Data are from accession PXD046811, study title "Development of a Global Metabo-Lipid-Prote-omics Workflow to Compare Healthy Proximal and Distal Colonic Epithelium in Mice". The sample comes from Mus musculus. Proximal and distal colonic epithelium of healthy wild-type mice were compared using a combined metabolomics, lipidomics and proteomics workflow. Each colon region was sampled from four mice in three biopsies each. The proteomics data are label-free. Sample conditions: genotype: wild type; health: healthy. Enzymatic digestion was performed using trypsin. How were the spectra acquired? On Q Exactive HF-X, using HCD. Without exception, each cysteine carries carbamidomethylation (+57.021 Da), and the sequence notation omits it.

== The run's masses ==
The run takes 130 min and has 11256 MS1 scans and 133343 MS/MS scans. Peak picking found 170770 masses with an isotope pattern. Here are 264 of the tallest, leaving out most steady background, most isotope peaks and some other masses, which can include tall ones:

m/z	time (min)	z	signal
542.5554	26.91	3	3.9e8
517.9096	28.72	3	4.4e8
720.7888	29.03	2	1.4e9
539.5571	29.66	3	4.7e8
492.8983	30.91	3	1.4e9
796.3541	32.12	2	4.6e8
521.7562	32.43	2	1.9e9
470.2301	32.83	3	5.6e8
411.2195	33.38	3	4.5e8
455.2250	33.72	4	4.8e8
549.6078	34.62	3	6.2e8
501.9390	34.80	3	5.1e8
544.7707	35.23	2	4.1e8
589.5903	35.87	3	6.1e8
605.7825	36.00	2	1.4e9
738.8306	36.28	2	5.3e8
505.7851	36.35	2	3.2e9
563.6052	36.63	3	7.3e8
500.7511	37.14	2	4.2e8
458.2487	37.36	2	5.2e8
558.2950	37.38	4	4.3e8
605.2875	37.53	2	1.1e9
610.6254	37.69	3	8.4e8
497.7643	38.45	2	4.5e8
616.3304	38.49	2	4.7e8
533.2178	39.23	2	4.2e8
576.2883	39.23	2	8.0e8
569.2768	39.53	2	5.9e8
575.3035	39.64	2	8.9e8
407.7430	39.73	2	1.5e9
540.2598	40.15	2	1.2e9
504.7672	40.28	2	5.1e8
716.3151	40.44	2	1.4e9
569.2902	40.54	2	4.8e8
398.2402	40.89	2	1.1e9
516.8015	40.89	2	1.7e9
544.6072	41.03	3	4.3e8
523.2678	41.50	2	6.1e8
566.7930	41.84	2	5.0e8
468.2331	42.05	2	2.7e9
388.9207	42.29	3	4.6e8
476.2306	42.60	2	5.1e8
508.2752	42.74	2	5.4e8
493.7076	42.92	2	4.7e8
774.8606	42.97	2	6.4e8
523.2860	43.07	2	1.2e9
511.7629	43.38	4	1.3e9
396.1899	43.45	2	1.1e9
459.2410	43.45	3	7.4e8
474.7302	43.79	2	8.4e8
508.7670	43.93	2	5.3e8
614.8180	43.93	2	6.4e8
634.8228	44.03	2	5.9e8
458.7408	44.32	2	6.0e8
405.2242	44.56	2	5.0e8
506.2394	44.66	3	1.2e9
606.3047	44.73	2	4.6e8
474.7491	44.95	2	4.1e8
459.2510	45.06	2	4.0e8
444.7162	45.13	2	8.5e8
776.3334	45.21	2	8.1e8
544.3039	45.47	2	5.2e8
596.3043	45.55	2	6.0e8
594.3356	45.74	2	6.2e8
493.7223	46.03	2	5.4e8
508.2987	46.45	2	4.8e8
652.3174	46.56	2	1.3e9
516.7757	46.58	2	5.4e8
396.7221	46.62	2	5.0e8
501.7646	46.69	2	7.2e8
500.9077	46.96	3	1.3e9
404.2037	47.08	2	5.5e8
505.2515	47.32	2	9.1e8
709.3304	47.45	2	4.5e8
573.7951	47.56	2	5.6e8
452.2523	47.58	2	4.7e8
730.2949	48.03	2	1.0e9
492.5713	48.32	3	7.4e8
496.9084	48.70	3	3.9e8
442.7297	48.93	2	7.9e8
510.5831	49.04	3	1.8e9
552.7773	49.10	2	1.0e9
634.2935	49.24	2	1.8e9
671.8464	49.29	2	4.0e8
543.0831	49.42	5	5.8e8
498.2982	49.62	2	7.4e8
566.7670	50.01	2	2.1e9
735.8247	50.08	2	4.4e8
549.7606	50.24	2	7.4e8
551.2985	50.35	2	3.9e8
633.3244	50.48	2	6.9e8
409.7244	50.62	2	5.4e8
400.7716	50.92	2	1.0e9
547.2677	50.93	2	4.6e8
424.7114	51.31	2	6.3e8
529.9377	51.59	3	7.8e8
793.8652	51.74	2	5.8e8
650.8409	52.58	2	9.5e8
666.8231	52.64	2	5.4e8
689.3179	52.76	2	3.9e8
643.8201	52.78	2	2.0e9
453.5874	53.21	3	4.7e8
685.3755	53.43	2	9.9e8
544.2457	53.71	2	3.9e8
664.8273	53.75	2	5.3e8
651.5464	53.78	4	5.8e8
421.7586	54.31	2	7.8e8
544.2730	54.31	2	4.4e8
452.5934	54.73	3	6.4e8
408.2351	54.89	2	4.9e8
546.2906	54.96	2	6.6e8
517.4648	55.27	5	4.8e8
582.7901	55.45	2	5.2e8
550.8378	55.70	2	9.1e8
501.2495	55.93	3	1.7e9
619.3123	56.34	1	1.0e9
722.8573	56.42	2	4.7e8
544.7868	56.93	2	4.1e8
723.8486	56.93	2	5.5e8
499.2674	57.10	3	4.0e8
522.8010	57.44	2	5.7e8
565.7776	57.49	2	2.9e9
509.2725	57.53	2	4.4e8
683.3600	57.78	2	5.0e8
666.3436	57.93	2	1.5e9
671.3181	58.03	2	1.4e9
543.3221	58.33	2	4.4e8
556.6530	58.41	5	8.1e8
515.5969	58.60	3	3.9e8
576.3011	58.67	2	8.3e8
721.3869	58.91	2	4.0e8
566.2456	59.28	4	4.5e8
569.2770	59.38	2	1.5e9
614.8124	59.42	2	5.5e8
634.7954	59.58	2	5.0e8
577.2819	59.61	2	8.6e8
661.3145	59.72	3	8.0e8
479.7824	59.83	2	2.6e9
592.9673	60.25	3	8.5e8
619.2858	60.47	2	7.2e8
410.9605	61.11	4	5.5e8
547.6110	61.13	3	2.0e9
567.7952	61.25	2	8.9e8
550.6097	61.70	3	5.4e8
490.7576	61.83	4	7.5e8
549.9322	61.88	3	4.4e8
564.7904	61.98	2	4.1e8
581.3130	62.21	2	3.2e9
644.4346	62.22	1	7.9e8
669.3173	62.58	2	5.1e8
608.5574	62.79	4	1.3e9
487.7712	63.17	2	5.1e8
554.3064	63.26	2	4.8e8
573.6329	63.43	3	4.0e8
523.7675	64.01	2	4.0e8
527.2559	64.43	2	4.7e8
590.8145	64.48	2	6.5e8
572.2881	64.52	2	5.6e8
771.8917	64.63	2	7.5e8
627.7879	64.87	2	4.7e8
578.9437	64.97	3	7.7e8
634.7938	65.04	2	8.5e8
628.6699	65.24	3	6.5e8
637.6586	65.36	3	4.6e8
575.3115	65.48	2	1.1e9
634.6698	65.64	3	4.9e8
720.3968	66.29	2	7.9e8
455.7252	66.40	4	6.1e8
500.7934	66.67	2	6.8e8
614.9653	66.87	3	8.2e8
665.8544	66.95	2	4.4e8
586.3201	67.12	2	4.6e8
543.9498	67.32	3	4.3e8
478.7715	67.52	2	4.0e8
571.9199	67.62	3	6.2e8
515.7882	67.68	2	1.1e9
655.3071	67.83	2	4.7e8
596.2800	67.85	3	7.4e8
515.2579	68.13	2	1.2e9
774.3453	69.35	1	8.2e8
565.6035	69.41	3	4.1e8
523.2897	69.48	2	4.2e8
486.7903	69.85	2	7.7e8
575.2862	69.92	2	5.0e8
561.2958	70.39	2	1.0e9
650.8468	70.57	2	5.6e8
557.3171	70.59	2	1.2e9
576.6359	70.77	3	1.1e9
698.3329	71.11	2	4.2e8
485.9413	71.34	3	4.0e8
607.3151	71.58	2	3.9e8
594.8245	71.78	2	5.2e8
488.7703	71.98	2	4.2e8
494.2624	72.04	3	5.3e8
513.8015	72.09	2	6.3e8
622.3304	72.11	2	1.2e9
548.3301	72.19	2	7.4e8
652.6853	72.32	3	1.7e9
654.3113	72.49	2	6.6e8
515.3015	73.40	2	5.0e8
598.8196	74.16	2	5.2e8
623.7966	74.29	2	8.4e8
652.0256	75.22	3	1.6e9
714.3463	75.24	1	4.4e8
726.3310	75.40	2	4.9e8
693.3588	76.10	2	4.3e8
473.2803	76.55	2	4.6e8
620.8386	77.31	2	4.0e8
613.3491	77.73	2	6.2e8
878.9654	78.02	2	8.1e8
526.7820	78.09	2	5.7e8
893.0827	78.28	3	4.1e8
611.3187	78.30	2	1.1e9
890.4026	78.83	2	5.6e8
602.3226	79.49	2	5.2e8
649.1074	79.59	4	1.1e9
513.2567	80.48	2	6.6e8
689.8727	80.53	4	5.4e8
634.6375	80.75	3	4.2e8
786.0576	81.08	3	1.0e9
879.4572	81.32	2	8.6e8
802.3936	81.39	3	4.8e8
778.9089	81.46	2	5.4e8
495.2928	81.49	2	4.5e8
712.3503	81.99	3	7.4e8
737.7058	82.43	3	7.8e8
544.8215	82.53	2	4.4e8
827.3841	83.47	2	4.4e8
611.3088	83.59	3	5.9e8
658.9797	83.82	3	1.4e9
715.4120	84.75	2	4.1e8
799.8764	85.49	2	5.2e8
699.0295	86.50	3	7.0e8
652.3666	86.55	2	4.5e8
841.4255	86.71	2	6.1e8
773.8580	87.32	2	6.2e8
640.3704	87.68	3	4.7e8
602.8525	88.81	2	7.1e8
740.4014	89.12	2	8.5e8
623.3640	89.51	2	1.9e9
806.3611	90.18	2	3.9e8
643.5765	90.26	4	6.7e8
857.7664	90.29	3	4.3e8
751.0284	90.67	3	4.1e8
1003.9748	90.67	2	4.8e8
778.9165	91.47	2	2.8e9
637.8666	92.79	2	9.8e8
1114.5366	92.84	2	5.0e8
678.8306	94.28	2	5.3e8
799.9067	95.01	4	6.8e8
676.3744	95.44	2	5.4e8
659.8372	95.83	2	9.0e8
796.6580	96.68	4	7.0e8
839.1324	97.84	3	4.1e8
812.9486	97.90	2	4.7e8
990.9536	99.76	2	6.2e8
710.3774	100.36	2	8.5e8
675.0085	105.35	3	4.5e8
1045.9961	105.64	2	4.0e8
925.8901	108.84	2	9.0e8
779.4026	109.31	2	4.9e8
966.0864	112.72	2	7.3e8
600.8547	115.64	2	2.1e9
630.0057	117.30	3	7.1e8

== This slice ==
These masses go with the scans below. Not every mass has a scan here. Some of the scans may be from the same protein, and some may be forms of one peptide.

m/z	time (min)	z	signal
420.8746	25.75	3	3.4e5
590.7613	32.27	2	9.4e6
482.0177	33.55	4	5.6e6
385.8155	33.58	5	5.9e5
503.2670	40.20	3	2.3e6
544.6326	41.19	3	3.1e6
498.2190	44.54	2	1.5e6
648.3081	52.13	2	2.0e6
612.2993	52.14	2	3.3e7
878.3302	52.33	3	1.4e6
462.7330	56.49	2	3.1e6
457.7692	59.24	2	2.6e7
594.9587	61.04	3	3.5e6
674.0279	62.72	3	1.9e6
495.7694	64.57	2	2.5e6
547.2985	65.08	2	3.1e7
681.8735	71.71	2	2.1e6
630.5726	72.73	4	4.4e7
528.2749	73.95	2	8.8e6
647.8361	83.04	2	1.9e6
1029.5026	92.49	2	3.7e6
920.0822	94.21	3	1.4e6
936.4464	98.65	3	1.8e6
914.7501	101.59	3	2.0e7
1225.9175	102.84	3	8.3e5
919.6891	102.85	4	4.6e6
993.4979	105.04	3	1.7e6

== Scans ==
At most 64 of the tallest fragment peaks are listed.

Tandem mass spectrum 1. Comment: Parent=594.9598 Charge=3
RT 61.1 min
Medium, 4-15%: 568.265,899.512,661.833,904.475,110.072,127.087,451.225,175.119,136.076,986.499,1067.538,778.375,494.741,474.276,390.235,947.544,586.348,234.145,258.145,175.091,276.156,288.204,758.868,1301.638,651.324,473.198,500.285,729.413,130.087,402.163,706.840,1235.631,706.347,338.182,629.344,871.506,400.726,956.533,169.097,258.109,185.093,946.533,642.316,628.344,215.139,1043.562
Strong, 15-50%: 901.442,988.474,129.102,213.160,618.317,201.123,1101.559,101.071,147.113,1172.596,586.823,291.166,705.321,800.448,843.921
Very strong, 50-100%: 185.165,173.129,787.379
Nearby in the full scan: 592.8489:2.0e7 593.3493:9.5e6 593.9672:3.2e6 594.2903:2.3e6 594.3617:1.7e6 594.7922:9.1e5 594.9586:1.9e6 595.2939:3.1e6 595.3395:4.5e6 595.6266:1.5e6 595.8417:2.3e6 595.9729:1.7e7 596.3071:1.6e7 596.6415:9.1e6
Ion assignments: 175.119 [y1], 904.475 [y7], 1067.538 [y8], 1235.631 [y10], 618.317 [y10 2+], 661.833 [y11 2+], 201.123 [b2], 173.129 [a2], 136.076 [immonium Y]
Peptide matches:
1. TVEMSPAYTEEELKR - highly likely
Protein: Nucleobindin-1 (Nucb1, Q02819)

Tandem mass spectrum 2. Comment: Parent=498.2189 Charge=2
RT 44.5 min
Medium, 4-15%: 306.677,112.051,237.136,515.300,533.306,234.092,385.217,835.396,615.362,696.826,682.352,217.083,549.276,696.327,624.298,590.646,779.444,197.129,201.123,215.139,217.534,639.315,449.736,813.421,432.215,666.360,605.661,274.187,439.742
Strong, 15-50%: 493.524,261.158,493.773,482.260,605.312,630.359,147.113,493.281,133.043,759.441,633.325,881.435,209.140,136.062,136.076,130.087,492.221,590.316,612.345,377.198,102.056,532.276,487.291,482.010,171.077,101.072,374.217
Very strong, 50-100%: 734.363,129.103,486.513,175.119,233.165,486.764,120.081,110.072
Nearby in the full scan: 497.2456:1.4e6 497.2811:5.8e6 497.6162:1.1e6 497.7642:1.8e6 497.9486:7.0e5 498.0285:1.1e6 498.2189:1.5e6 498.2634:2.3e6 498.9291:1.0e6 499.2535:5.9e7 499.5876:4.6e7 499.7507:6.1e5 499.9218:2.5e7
Ion assignments: 175.119 [y1], 377.198 [y3], 492.221 [y4], 605.312 [y5], 734.363 [y6], 835.396 [y7], 133.043 [a1], 234.092 [a2], 102.056 [immonium E]
Peptide matches:
1. CTELDMAR - almost certain
Protein: Integrin alpha-9 (Itga9, B8JK39)

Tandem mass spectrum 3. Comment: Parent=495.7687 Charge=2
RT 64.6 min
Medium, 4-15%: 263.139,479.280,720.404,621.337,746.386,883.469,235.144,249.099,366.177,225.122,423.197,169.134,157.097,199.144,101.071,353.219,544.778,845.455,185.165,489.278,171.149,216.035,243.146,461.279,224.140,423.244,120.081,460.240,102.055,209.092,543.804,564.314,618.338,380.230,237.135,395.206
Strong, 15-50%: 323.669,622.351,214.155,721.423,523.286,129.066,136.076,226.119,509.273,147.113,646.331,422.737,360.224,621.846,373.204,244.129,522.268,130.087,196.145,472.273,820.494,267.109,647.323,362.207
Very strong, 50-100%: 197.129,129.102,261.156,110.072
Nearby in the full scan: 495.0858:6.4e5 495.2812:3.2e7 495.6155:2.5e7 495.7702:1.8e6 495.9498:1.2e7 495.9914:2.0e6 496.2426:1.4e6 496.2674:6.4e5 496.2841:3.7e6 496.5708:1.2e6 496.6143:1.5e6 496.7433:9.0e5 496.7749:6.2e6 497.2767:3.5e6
Ion assignments: nothing assigned
Peptide matches: unknown
Seems to contain ions of: QIGVEHVVVYVNK [z=3] - 147.113 [y1], 261.156 [y2], 360.224 [y3], 523.286 [y4], 622.351 [y5], 721.423 [y6], 820.494 [y7]

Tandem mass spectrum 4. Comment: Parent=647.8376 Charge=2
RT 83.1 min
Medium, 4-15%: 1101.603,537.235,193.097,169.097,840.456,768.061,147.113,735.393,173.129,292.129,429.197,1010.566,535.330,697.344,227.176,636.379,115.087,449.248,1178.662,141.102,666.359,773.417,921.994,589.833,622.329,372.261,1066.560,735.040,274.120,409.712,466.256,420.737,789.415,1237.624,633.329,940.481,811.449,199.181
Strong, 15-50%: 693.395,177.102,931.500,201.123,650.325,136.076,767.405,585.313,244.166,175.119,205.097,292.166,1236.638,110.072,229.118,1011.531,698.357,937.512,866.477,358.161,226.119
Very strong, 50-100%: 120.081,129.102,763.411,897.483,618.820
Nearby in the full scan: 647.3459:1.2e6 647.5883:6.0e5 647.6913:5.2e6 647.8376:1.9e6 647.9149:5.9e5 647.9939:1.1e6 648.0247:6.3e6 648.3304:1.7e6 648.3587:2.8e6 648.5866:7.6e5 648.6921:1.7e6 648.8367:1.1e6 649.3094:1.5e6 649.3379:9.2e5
Ion assignments: 175.119 [y1], 666.359 [y5], 767.405 [y6], 866.477 [y7], 937.512 [y8], 1066.560 [y9], 229.118 [b2], 358.161 [b3], 429.197 [b4], 201.123 [a2], 136.076 [immonium Y]
Peptide matches:
1. DLEAVTSQLYR - almost certain
Protein: Coiled-coil domain-containing protein 167 (Ccdc167, Q9D162)
Probably mixed in: LNDGHLIPALGFGTYKPK [z=3] - 147.113 [y1], 244.166 [y2], 372.261 [y3], 650.325 [b6], 693.395 [y6], 763.411 [b7], 897.483 [y8], 931.500 [b9], 1010.566 [y9], 1101.603 [b11], 1178.662 [y11]

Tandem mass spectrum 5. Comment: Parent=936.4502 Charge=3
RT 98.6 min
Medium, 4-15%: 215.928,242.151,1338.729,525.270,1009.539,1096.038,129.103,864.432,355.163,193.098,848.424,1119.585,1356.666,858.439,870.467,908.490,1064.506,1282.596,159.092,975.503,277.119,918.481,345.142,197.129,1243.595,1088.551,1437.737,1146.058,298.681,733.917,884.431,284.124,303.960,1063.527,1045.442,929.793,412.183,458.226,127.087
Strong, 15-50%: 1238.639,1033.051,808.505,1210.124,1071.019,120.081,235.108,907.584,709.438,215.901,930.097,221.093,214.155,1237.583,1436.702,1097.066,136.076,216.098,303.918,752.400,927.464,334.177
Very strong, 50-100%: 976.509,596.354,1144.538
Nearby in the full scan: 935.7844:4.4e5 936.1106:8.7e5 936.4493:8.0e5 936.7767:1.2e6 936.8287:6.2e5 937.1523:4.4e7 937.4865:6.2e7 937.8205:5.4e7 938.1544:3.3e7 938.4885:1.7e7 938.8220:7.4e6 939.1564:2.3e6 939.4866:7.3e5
Ion assignments: 1063.527 [y8], 1436.702 [y11], 848.424 [y14 2+], 1071.019 [y19 2+], 1144.538 [y20 2+], 1237.583 [y21 2+], 235.108 [b2], 334.177 [b3], 129.103 [y1-H2O], 120.081 [immonium F], 136.076 [immonium Y], 159.092 [immonium W]
Peptide matches:
1. YAVWFGGSMLASTPEFYQVCHTKK - highly likely
Protein: Actin-related protein 3 (Actr3, Q99JY9)
Probably mixed in: DTQLITVDEKLDITTLTGVPEEHIK [z=3] - 345.142 [b3], 458.226 [b4], 752.400 [y6], 908.490 [y8], 1009.539 [y9]

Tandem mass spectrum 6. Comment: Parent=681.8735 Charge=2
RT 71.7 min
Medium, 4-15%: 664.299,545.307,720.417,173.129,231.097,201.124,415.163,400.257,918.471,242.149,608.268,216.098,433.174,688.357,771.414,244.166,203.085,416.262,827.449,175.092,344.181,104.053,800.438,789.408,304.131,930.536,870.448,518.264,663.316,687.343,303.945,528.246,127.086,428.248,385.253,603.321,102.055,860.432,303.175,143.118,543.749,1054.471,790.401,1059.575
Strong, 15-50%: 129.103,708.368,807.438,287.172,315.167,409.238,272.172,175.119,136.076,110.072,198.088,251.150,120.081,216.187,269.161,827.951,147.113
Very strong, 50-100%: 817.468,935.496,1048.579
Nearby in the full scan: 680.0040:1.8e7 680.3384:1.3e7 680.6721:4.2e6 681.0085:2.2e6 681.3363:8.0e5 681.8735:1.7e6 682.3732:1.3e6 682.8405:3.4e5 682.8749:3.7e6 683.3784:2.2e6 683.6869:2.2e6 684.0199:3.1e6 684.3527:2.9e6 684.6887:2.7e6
Ion assignments: 175.119 [y1], 303.175 [y2], 416.262 [y3], 545.307 [y4], 708.368 [y5], 807.438 [y6], 935.496 [y7], 1048.579 [y8], 216.098 [b3], 315.167 [b4], 428.248 [b5], 918.471 [y7-NH3], 198.088 [b3-H2O], 800.438 [b8-H2O], 287.172 [a4], 400.257 [a5], 102.055 [immonium E], 136.076 [immonium Y]
Peptide matches:
1. GTGVIQVYEIQR - almost certain
Protein: Dynein axonemal assembly factor 10 (Dnaaf10, Q8BGF3)

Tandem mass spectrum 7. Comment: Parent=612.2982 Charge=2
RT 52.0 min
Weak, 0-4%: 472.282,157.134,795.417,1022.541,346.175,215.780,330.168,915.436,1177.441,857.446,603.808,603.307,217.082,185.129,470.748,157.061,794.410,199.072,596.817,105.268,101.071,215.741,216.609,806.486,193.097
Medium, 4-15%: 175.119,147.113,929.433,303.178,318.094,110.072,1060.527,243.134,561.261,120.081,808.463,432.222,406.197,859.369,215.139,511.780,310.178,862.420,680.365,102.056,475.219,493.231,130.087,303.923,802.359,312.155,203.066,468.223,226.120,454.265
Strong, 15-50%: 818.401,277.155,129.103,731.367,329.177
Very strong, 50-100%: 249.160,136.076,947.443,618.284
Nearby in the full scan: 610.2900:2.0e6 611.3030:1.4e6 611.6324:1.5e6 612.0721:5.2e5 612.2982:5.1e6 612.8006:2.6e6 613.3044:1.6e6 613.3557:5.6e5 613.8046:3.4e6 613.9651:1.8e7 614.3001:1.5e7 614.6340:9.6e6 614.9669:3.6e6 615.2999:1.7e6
Ion assignments: 175.119 [y1], 303.178 [y2], 432.222 [y3], 561.261 [y4], 618.284 [y5], 731.367 [y6], 818.401 [y7], 947.443 [y8], 1060.527 [y9], 277.155 [b2], 406.197 [b3], 493.231 [b4], 929.433 [y8-H2O], 475.219 [b4-H2O], 249.160 [a2], 199.072 [int. ES-H2O], 215.139 [int. LE-CO], 217.082 [int. ES], 243.134 [int. LE], 312.155 [int. LES-H2O], 330.168 [int. LES], 101.071 [immonium Q], 102.056 [immonium E], 136.076 [immonium Y]
Peptide matches:
1. YLESLGEEQR - almost certain
Protein: Nucleobindin-1 (Nucb1, Q02819)

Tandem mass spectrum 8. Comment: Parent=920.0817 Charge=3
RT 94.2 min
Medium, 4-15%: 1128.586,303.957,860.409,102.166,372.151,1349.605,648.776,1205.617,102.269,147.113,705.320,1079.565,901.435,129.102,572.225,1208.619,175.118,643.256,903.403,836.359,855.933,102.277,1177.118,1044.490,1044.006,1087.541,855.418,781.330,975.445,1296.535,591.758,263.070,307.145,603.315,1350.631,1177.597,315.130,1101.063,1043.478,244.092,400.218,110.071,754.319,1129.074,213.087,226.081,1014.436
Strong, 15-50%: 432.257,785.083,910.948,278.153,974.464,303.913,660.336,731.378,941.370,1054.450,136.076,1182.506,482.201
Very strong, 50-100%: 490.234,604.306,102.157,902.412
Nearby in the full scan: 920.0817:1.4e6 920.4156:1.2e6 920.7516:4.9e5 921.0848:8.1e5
Ion assignments: 147.113 [y1], 278.153 [y2], 490.234 [y4], 603.315 [y5], 660.336 [y6], 731.378 [y7], 860.409 [y8], 974.464 [y9], 1087.541 [y10], 1349.605 [y12], 482.201 [b5], 781.330 [b8], 941.370 [b9], 1054.450 [b10], 1182.506 [b11], 591.758 [b11 2+], 1296.535 [b12], 648.776 [b12 2+], 705.320 [b13 2+], 836.359 [b15 2+], 1014.436 [b18 2+], 129.102 [y1-H2O], 754.319 [b14-NH3 2+], 315.130 [int. NEA], 372.151 [int. NEAG], 110.071 [immonium H]
Peptide matches:
1. DGTAHPAMCLQNLDM(ox)LNEAGLPDMK - almost certain
Protein: Acylcarnitine hydrolase (Ces2c, Q91WG0)

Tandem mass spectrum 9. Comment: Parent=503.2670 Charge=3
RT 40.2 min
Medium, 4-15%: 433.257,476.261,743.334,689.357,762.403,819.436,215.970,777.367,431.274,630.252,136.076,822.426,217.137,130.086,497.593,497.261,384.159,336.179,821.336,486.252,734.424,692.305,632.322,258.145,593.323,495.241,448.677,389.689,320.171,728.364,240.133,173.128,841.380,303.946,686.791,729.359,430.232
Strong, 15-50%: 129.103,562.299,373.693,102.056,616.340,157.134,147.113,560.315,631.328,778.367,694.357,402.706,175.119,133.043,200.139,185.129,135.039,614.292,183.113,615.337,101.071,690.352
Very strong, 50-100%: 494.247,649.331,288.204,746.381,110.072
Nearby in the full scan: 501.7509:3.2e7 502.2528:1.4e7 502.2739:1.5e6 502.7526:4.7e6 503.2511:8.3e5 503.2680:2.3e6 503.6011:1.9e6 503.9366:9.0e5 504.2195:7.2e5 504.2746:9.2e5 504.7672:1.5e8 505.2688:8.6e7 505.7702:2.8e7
Ion assignments: 147.113 [y1], 431.274 [y3], 560.315 [y4], 689.357 [y5], 746.381 [y6], 373.693 [y6 2+], 430.232 [y7 2+], 320.171 [b2], 433.257 [b3], 562.299 [b4], 649.331 [b5], 819.436 [b7], 129.103 [y1-H2O], 130.086 [y1-NH3], 336.179 [y5-H2O 2+], 728.364 [y6-H2O], 729.359 [y6-NH3], 497.261 [prec-H2O 3+], 497.593 [prec-NH3 3+], 240.133 [int. SLG-H2O], 258.145 [int. SLG], 101.071 [immonium Q], 102.056 [immonium E], 136.076 [immonium Y]
Peptide matches:
1. RYLESLGEEQRK - almost certain
Protein: Nucleobindin-1 (Nucb1, Q02819)

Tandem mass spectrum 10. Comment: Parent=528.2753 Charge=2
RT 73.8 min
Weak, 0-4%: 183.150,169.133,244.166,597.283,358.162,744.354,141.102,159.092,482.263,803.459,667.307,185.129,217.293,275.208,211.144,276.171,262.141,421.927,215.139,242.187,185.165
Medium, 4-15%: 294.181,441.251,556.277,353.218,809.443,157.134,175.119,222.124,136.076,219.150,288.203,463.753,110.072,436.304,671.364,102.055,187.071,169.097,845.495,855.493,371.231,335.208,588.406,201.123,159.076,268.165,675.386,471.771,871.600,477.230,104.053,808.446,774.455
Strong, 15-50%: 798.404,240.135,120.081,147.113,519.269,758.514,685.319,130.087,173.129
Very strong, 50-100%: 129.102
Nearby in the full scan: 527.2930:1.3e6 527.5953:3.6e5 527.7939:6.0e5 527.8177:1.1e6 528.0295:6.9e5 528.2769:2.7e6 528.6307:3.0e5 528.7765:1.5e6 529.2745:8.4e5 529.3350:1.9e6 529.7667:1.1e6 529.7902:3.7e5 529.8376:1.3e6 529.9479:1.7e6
Ion assignments: 147.113 [y1], 294.181 [y2], 441.251 [y3], 556.277 [y4], 685.319 [y5], 798.404 [y6], 463.753 [y7 2+], 371.231 [b3], 129.102 [y1-H2O], 130.087 [y1-NH3], 276.171 [y2-H2O], 667.307 [y5-H2O], 240.135 [b2-H2O], 353.218 [b3-H2O], 482.263 [b4-H2O], 597.283 [b5-H2O], 744.354 [b6-H2O], 102.055 [a1], 519.269 [prec-H2O 2+], 242.187 [int. KL], 358.162 [int. LED], 120.081 [immonium F]
Peptide matches:
1. EKLEDFFK - almost certain
Protein: Sorting nexin-6 (Snx6, Q6P8X1)

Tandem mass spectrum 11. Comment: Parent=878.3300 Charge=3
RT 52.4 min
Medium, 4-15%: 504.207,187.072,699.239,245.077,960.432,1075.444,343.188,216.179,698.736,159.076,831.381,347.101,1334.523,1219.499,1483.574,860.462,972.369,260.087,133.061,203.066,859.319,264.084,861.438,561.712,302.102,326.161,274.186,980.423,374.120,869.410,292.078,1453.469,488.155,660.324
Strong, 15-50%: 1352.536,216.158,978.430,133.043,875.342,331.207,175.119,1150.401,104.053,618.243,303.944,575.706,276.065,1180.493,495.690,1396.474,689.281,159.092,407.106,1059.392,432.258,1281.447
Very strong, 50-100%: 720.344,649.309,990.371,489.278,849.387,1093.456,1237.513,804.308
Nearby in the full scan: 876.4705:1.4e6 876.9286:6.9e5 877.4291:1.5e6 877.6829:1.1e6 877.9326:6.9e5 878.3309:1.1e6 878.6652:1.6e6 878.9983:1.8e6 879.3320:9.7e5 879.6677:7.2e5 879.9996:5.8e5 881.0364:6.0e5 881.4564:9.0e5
Ion assignments: 175.119 [y1], 274.186 [y2], 331.207 [y3], 432.258 [y4], 489.278 [y5], 649.309 [y6], 720.344 [y7], 849.387 [y8], 978.430 [y9], 1093.456 [y10], 1180.493 [y11], 1237.513 [y12], 1352.536 [y13], 1483.574 [y14], 343.188 [b2], 618.243 [b4], 689.281 [b5], 804.308 [b6], 875.342 [b7], 990.371 [b8], 495.690 [b8 2+], 1150.401 [b9], 575.706 [b9 2+], 1281.447 [b10], 1396.474 [b11], 698.736 [b11 2+], 831.381 [y8-H2O], 960.432 [y9-H2O], 1075.444 [y10-H2O], 1219.499 [y12-H2O], 1334.523 [y13-H2O], 326.161 [b2-NH3], 972.369 [b8-H2O], 159.076 [int. GT], 187.072 [int. DA], 203.066 [int. SD], 245.077 [int. DE], 260.087 [int. DGS], 264.084 [int. CM-CO], 276.065 [int. CD], 292.078 [int. CM], 347.101 [int. CDA], 374.120 [int. DEE], 407.106 [int. DCM], 104.053 [immonium M], 133.043 [immonium C(cam)], 159.092 [immonium W], 699.239 [b11 2+ isotope]
Peptide matches:
1. WRCDADADCMDGSDEEACGTGVR - almost certain
Protein: Prolow-density lipoprotein receptor-related protein 1 (Lrp1, Q91ZX7)

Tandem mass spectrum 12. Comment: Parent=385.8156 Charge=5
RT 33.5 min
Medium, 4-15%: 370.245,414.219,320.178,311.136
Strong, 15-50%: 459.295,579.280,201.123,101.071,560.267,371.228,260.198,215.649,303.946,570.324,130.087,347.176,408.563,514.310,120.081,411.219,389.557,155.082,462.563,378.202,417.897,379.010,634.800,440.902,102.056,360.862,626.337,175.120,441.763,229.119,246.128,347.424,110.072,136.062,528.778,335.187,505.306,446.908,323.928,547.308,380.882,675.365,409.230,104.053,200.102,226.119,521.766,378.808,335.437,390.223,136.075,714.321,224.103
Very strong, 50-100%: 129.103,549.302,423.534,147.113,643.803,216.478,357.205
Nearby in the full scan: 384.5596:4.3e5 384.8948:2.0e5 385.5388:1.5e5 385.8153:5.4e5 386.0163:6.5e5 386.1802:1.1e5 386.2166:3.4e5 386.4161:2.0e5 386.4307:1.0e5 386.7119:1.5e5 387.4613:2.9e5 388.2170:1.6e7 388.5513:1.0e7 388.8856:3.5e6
Ion assignments: 147.113 [y1], 260.198 [y2], 459.295 [y4], 560.267 [b4], 549.302 [b9 2+], 626.337 [b11 2+], 417.897 [b11 3+], 446.908 [b12 3+], 129.103 [y1-H2O], 130.087 [y1-NH3], 370.245 [y3-H2O], 371.228 [y3-NH3], 570.324 [y5-NH3], 357.205 [y7-H2O 2+], 101.071 [immonium Q], 102.056 [immonium E], 110.072 [immonium H]
Peptide matches:
1. HREHPKVNVPGSQAQLK - highly likely
Protein: Nucleobindin-1 (Nucb1, Q02819)

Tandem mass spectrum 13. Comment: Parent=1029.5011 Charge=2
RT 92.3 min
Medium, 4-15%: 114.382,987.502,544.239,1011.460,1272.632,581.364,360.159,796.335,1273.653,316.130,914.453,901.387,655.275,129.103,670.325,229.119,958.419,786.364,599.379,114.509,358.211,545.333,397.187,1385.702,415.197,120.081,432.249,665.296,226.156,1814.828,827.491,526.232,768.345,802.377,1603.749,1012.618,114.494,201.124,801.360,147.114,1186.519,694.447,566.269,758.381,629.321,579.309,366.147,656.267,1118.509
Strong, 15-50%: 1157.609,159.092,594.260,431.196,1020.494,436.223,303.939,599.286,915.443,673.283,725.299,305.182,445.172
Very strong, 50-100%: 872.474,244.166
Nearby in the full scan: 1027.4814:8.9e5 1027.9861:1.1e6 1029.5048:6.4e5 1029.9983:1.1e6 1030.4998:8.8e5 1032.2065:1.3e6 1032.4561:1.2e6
Ion assignments: 147.114 [y1], 244.166 [y2], 358.211 [y3], 872.474 [y7], 987.502 [y8], 1157.609 [y10], 579.309 [y10 2+], 1272.632 [y11], 1385.702 [y12], 915.443 [y15 2+], 229.119 [b2], 415.197 [b3], 544.239 [b4], 673.283 [b5], 786.364 [b6], 901.387 [b7], 958.419 [b8], 1186.519 [b10], 1814.828 [b15], 129.103 [y1-H2O], 226.156 [y2-H2O], 758.381 [y6-NH3], 397.187 [b3-H2O], 526.232 [b4-H2O], 655.275 [b5-H2O], 768.345 [b6-H2O], 201.124 [a2], 1020.494 [prec-H2O 2+], 316.130 [int. WE], 445.172 [int. WEE], 120.081 [immonium F], 159.092 [immonium W]
Peptide matches:
1. EVWEELDGLDPNRFNPK - almost certain
Protein: Nucleobindin-1 (Nucb1, Q02819)

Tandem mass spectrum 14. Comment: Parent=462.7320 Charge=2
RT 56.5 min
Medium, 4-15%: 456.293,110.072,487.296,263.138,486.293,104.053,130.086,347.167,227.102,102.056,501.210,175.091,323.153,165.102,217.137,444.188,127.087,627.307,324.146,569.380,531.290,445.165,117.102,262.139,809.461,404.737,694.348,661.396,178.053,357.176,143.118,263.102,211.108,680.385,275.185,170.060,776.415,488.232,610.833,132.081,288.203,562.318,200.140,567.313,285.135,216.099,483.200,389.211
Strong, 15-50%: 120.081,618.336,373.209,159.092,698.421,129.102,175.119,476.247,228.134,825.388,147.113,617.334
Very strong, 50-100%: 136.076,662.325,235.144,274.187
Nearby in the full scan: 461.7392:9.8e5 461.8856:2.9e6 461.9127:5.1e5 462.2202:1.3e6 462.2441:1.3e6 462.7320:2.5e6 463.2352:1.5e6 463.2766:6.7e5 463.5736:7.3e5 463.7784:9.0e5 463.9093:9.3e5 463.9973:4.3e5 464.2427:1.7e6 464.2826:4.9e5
Ion assignments: 175.119 [y1], 274.187 [y2], 389.211 [y3], 476.247 [y4], 662.325 [y5], 825.388 [y6], 263.138 [b2], 323.153 [y5-NH3 2+], 235.144 [a2], 136.076 [immonium Y], 159.092 [immonium W]
Peptide matches:
1. VYWSDVR - almost certain
Protein: Prolow-density lipoprotein receptor-related protein 1 (Lrp1, Q91ZX7)

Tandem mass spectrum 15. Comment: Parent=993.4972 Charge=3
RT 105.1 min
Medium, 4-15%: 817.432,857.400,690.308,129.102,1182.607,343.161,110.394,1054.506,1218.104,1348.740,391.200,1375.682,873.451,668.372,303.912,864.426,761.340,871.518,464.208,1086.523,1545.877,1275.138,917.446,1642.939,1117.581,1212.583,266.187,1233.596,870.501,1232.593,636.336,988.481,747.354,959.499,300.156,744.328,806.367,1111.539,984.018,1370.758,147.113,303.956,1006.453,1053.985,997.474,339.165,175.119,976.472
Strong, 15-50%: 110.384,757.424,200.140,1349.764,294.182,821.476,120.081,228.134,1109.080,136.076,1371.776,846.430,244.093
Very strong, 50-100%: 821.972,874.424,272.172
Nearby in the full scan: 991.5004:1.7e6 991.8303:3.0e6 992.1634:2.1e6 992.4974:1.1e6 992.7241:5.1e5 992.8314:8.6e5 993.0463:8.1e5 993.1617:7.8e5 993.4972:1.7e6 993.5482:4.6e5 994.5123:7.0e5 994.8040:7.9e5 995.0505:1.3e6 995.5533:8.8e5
Ion assignments: 147.113 [y1], 757.424 [y7], 870.501 [y8], 228.134 [b2], 391.200 [b3], 1232.593 [b10], 1053.985 [b17 2+], 129.102 [y1-H2O], 864.426 [y15-NH3 2+], 200.140 [a2], 120.081 [immonium F], 136.076 [immonium Y], 1233.596 [b10 isotope]
Peptide matches:
1. NIYYEADHILPHGFCYLIPSNLQAK as its M+2 isotope - highly likely
Protein: Integrin alpha-9 (Itga9, B8JK39)

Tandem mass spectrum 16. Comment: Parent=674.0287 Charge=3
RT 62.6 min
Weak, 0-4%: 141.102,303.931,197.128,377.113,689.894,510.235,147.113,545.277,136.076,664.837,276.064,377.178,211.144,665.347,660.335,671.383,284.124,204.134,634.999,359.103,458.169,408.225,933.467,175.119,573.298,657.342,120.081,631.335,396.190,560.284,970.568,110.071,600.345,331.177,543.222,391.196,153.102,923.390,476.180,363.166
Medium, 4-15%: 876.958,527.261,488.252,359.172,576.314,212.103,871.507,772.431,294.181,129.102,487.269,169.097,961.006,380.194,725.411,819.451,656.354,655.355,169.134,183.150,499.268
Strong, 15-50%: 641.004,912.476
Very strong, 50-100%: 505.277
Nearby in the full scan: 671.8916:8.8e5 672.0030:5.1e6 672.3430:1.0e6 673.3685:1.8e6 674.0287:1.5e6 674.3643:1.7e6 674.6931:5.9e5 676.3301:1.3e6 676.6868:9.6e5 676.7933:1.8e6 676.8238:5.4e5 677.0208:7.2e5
Ion assignments: 147.113 [y1], 204.134 [y2], 573.298 [y7], 660.335 [y8], 689.894 [y15 2+], 725.411 [y16 2+], 819.451 [y18 2+], 876.958 [y19 2+], 912.476 [y20 2+], 961.006 [y21 2+], 641.004 [y21 3+], 197.128 [b2], 129.102 [y1-H2O], 169.134 [a2]
Peptide matches:
1. VPADGMAGPRPVVLSGPSGAGK - highly likely
Protein: Isoform 2 of Guanylate kinase (Guk1, Q64520-2)

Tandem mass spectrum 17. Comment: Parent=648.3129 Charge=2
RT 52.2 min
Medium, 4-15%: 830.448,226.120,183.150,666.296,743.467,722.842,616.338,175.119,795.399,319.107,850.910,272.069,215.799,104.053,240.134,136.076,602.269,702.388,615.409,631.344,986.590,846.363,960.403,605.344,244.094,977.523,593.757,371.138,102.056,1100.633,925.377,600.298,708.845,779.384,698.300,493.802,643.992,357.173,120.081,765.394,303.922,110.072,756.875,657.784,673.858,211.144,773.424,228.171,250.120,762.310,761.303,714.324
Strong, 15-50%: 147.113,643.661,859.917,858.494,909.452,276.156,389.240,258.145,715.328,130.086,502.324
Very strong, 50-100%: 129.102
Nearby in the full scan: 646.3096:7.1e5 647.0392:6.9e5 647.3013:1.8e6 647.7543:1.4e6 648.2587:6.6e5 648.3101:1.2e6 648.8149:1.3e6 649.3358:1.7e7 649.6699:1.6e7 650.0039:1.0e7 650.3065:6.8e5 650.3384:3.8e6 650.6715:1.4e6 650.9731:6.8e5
Ion assignments: 175.119 [y1], 631.344 [y5], 702.388 [y6], 773.424 [y7], 830.448 [y8], 977.523 [y9], 319.107 [b3], 120.081 [immonium F]
Peptide matches:
1. CGTFGAASLQQR - highly likely
Protein: Dynein axonemal assembly factor 10 (Dnaaf10, Q8BGF3)

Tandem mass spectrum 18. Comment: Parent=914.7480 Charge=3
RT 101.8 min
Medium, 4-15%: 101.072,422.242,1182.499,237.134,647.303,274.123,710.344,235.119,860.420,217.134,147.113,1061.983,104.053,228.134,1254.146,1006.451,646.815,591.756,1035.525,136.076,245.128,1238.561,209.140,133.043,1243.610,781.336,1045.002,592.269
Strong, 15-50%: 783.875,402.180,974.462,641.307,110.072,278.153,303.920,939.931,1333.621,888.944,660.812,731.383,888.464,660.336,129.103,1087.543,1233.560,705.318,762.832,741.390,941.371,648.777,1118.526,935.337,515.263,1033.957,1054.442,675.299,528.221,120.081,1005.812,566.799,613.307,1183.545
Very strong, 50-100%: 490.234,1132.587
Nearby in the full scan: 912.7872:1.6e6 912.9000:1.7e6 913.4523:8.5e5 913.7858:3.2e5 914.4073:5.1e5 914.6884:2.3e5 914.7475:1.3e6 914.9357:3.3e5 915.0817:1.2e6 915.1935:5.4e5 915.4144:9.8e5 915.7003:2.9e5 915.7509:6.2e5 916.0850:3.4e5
Against scan 8, the neutral mass is about 16.00 Da lighter. Shared peaks include scan 8's y1, y2, y4, y6, y7, y8, y9 and y10. Moved by the same mass, divided by the ion's charge: that scan's b18 2+ to 1006.451, y12 to 1333.621.
Ion assignments: 147.113 [y1], 278.153 [y2], 490.234 [y4], 660.336 [y6], 731.383 [y7], 860.420 [y8], 974.462 [y9], 1087.543 [y10], 1333.621 [y12], 781.336 [b8], 941.371 [b9], 1054.442 [b10], 1182.499 [b11], 591.756 [b11 2+], 648.777 [b12 2+], 705.318 [b13 2+], 762.832 [b14 2+], 1006.451 [b18 2+], 129.103 [y1-H2O], 402.180 [int. CLQ], 101.072 [immonium Q], 104.053 [immonium M], 110.072 [immonium H], 133.043 [immonium C(cam)]
Peptide matches:
1. DGTAHPAMCLQNLDMLNEAGLPDMK - almost certain
Protein: Acylcarnitine hydrolase (Ces2c, Q91WG0)

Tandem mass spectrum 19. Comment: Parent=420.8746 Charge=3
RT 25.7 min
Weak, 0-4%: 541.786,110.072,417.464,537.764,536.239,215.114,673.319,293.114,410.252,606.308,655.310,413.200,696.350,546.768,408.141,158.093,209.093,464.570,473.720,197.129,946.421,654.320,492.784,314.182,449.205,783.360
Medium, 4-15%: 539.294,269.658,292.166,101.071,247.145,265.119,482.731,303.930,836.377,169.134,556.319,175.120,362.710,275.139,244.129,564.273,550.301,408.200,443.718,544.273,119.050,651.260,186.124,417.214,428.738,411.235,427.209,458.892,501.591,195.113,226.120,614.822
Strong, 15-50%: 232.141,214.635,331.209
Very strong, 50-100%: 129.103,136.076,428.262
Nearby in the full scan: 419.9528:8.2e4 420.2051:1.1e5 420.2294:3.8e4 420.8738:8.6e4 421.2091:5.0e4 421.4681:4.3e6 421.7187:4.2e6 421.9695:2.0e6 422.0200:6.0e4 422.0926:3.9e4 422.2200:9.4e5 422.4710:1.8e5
Ion assignments: 175.120 [y1], 232.141 [y2], 331.209 [y3], 428.262 [y4], 214.635 [y4 2+], 673.319 [b5], 158.093 [y1-NH3], 215.114 [y2-NH3], 314.182 [y3-NH3], 410.252 [y4-H2O], 411.235 [y4-NH3], 655.310 [b5-H2O]
Peptide matches:
1. CKNNRCPVGR - more likely than not

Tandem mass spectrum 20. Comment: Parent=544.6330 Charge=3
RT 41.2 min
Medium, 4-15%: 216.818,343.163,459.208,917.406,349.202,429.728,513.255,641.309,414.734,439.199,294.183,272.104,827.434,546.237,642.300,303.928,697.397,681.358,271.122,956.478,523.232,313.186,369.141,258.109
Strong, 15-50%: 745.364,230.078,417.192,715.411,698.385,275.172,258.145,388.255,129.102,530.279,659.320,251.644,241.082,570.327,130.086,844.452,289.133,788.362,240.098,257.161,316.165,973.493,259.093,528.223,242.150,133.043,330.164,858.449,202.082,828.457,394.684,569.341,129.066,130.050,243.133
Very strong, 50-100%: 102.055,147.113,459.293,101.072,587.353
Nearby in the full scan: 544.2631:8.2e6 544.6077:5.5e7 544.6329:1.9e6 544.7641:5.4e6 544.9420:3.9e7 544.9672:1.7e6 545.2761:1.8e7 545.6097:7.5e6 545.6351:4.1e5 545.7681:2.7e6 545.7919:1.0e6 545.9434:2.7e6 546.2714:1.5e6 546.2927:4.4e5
Ion assignments: 147.113 [y1], 388.255 [y3], 459.293 [y4], 587.353 [y5], 294.183 [y5 2+], 828.457 [y8], 414.734 [y8 2+], 129.102 [y1-H2O], 130.086 [y1-NH3], 570.327 [y5-NH3], 102.055 [a1], 313.186 [int. VNV], 101.072 [immonium Q]
Peptide matches:
1. EHPKVNVPGSQAQLK - about even
2. EHPKVNVPGSQALQK - about even
Protein: Nucleobindin-1 (Nucb1, Q02819), if the peptide is right

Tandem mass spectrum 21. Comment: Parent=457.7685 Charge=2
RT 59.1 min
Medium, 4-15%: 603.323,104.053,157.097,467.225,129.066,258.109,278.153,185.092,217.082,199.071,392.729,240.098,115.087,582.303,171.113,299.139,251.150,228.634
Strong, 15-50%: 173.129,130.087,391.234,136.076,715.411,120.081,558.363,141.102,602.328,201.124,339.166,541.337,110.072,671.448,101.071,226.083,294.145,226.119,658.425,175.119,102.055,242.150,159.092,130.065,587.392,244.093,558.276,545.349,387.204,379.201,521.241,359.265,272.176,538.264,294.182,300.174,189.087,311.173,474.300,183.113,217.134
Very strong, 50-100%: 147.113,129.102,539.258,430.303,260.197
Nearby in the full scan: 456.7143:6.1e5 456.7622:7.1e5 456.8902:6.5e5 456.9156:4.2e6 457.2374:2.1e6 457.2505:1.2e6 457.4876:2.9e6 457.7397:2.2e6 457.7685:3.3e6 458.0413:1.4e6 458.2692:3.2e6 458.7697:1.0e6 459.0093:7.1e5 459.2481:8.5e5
Ion assignments: 147.113 [y1], 260.197 [y2], 359.265 [y3], 430.303 [y4], 558.363 [y5], 671.448 [y6], 244.093 [b2], 129.102 [y1-H2O], 130.087 [y1-NH3], 541.337 [y5-NH3], 226.083 [b2-H2O], 339.166 [b3-H2O], 467.225 [b4-H2O], 538.264 [b5-H2O], 102.055 [a1], 101.071 [immonium Q]
Peptide matches:
1. ENLQAVLK - almost certain
Protein: Acylcarnitine hydrolase (Ces2c, Q91WG0)

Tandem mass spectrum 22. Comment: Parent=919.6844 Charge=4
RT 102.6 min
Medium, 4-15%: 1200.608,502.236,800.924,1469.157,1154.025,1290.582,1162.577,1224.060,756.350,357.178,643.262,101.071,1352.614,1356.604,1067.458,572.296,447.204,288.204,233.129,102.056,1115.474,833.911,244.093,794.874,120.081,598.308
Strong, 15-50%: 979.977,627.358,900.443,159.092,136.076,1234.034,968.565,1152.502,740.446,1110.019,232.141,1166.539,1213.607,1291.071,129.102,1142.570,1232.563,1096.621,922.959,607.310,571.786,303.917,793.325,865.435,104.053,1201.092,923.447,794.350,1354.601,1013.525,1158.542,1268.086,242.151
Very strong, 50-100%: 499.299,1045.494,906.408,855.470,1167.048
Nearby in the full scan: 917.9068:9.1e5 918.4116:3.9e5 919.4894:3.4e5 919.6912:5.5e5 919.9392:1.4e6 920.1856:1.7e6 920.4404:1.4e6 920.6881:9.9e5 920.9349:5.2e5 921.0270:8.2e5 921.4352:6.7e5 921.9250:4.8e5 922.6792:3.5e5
Ion assignments: 232.141 [y2], 499.299 [y5], 627.358 [y6], 740.446 [y7], 855.470 [y8], 968.565 [y9], 1096.621 [y10], 1162.577 [y20 2+], 793.325 [b8], 906.408 [b9], 502.236 [b10 2+], 1166.539 [b11], 1352.614 [b12], 1152.502 [b20 2+], 1234.034 [b21 2+], 1290.582 [b22 2+], 1354.601 [b23 2+], 242.151 [int. LQ], 357.178 [int. QLD], 447.204 [int. PYW], 101.071 [immonium Q], 102.056 [immonium E], 104.053 [immonium M], 136.076 [immonium Y], 159.092 [immonium W]
Peptide matches:
1. HGNPNSEGLPYWPVMDHDEQYLQLDIQPAVGR - highly likely
Protein: Acylcarnitine hydrolase (Ces2c, Q91WG0)

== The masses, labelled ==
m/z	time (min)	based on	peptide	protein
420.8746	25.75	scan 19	CKNNRCPVGR (uncertain)	-
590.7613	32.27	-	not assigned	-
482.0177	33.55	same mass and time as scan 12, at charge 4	HREHPKVNVPGSQAQLK	Nucb1
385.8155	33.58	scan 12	HREHPKVNVPGSQAQLK	Nucb1
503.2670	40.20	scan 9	RYLESLGEEQRK	Nucb1
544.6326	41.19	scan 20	EHPKVNVPGSQAQLK (only a guess)	Nucb1, if the peptide is right
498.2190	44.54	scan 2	CTELDMAR	Itga9
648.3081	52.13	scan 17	CGTFGAASLQQR	Dnaaf10
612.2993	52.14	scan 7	YLESLGEEQR	Nucb1
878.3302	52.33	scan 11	WRCDADADCMDGSDEEACGTGVR	Lrp1
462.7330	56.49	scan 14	VYWSDVR	Lrp1
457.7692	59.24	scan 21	ENLQAVLK	Ces2c
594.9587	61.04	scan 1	TVEMSPAYTEEELKR	Nucb1
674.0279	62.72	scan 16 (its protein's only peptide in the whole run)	VPADGMAGPRPVVLSGPSGAGK	Guk1 (rests on one peptide)
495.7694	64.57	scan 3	not assigned	-
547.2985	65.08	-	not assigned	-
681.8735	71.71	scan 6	GTGVIQVYEIQR	Dnaaf10
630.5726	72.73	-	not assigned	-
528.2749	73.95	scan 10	EKLEDFFK	Snx6
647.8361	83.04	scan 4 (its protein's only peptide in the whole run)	DLEAVTSQLYR	Ccdc167 (rests on one peptide)
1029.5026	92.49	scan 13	EVWEELDGLDPNRFNPK	Nucb1
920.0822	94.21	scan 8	DGTAHPAMCLQNLDM(ox)LNEAGLPDMK	Ces2c
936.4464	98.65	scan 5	YAVWFGGSMLASTPEFYQVCHTKK	Actr3
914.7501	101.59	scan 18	DGTAHPAMCLQNLDMLNEAGLPDMK	Ces2c
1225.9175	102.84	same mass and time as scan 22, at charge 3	HGNPNSEGLPYWPVMDHDEQYLQLDIQPAVGR	Ces2c
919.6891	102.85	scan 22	HGNPNSEGLPYWPVMDHDEQYLQLDIQPAVGR	Ces2c
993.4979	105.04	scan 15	NIYYEADHILPHGFCYLIPSNLQAK as its M+2 isotope	Itga9

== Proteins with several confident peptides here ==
- Scans 1, 7, 9, 12 and 13: 5 peptides of Nucleobindin-1 (Nucb1, Q02819). These scans cover residues 188-199, 212-245 and 334-348 of its 459 residues. Scan 20 may belong here too.
- Scans 2 and 15: 2 peptides of Integrin alpha-9 (Itga9, B8JK39). These scans cover residues 98-105 and 149-173 of its 1036 residues.
- Scans 6 and 17: 2 peptides of Dynein axonemal assembly factor 10 (Dnaaf10, Q8BGF3). These scans cover residues 42-53 and 70-81 of its 357 residues.
- Scans 8, 18, 21 and 22: 3 peptides of Acylcarnitine hydrolase (Ces2c, Q91WG0). These scans cover residues 89-113, 368-375 and 499-530 of its 561 residues.
- Scans 11 and 14: 2 peptides of Prolow-density lipoprotein receptor-related protein 1 (Lrp1, Q91ZX7). These scans cover residues 1630-1636 and 3631-3653 of its 4545 residues.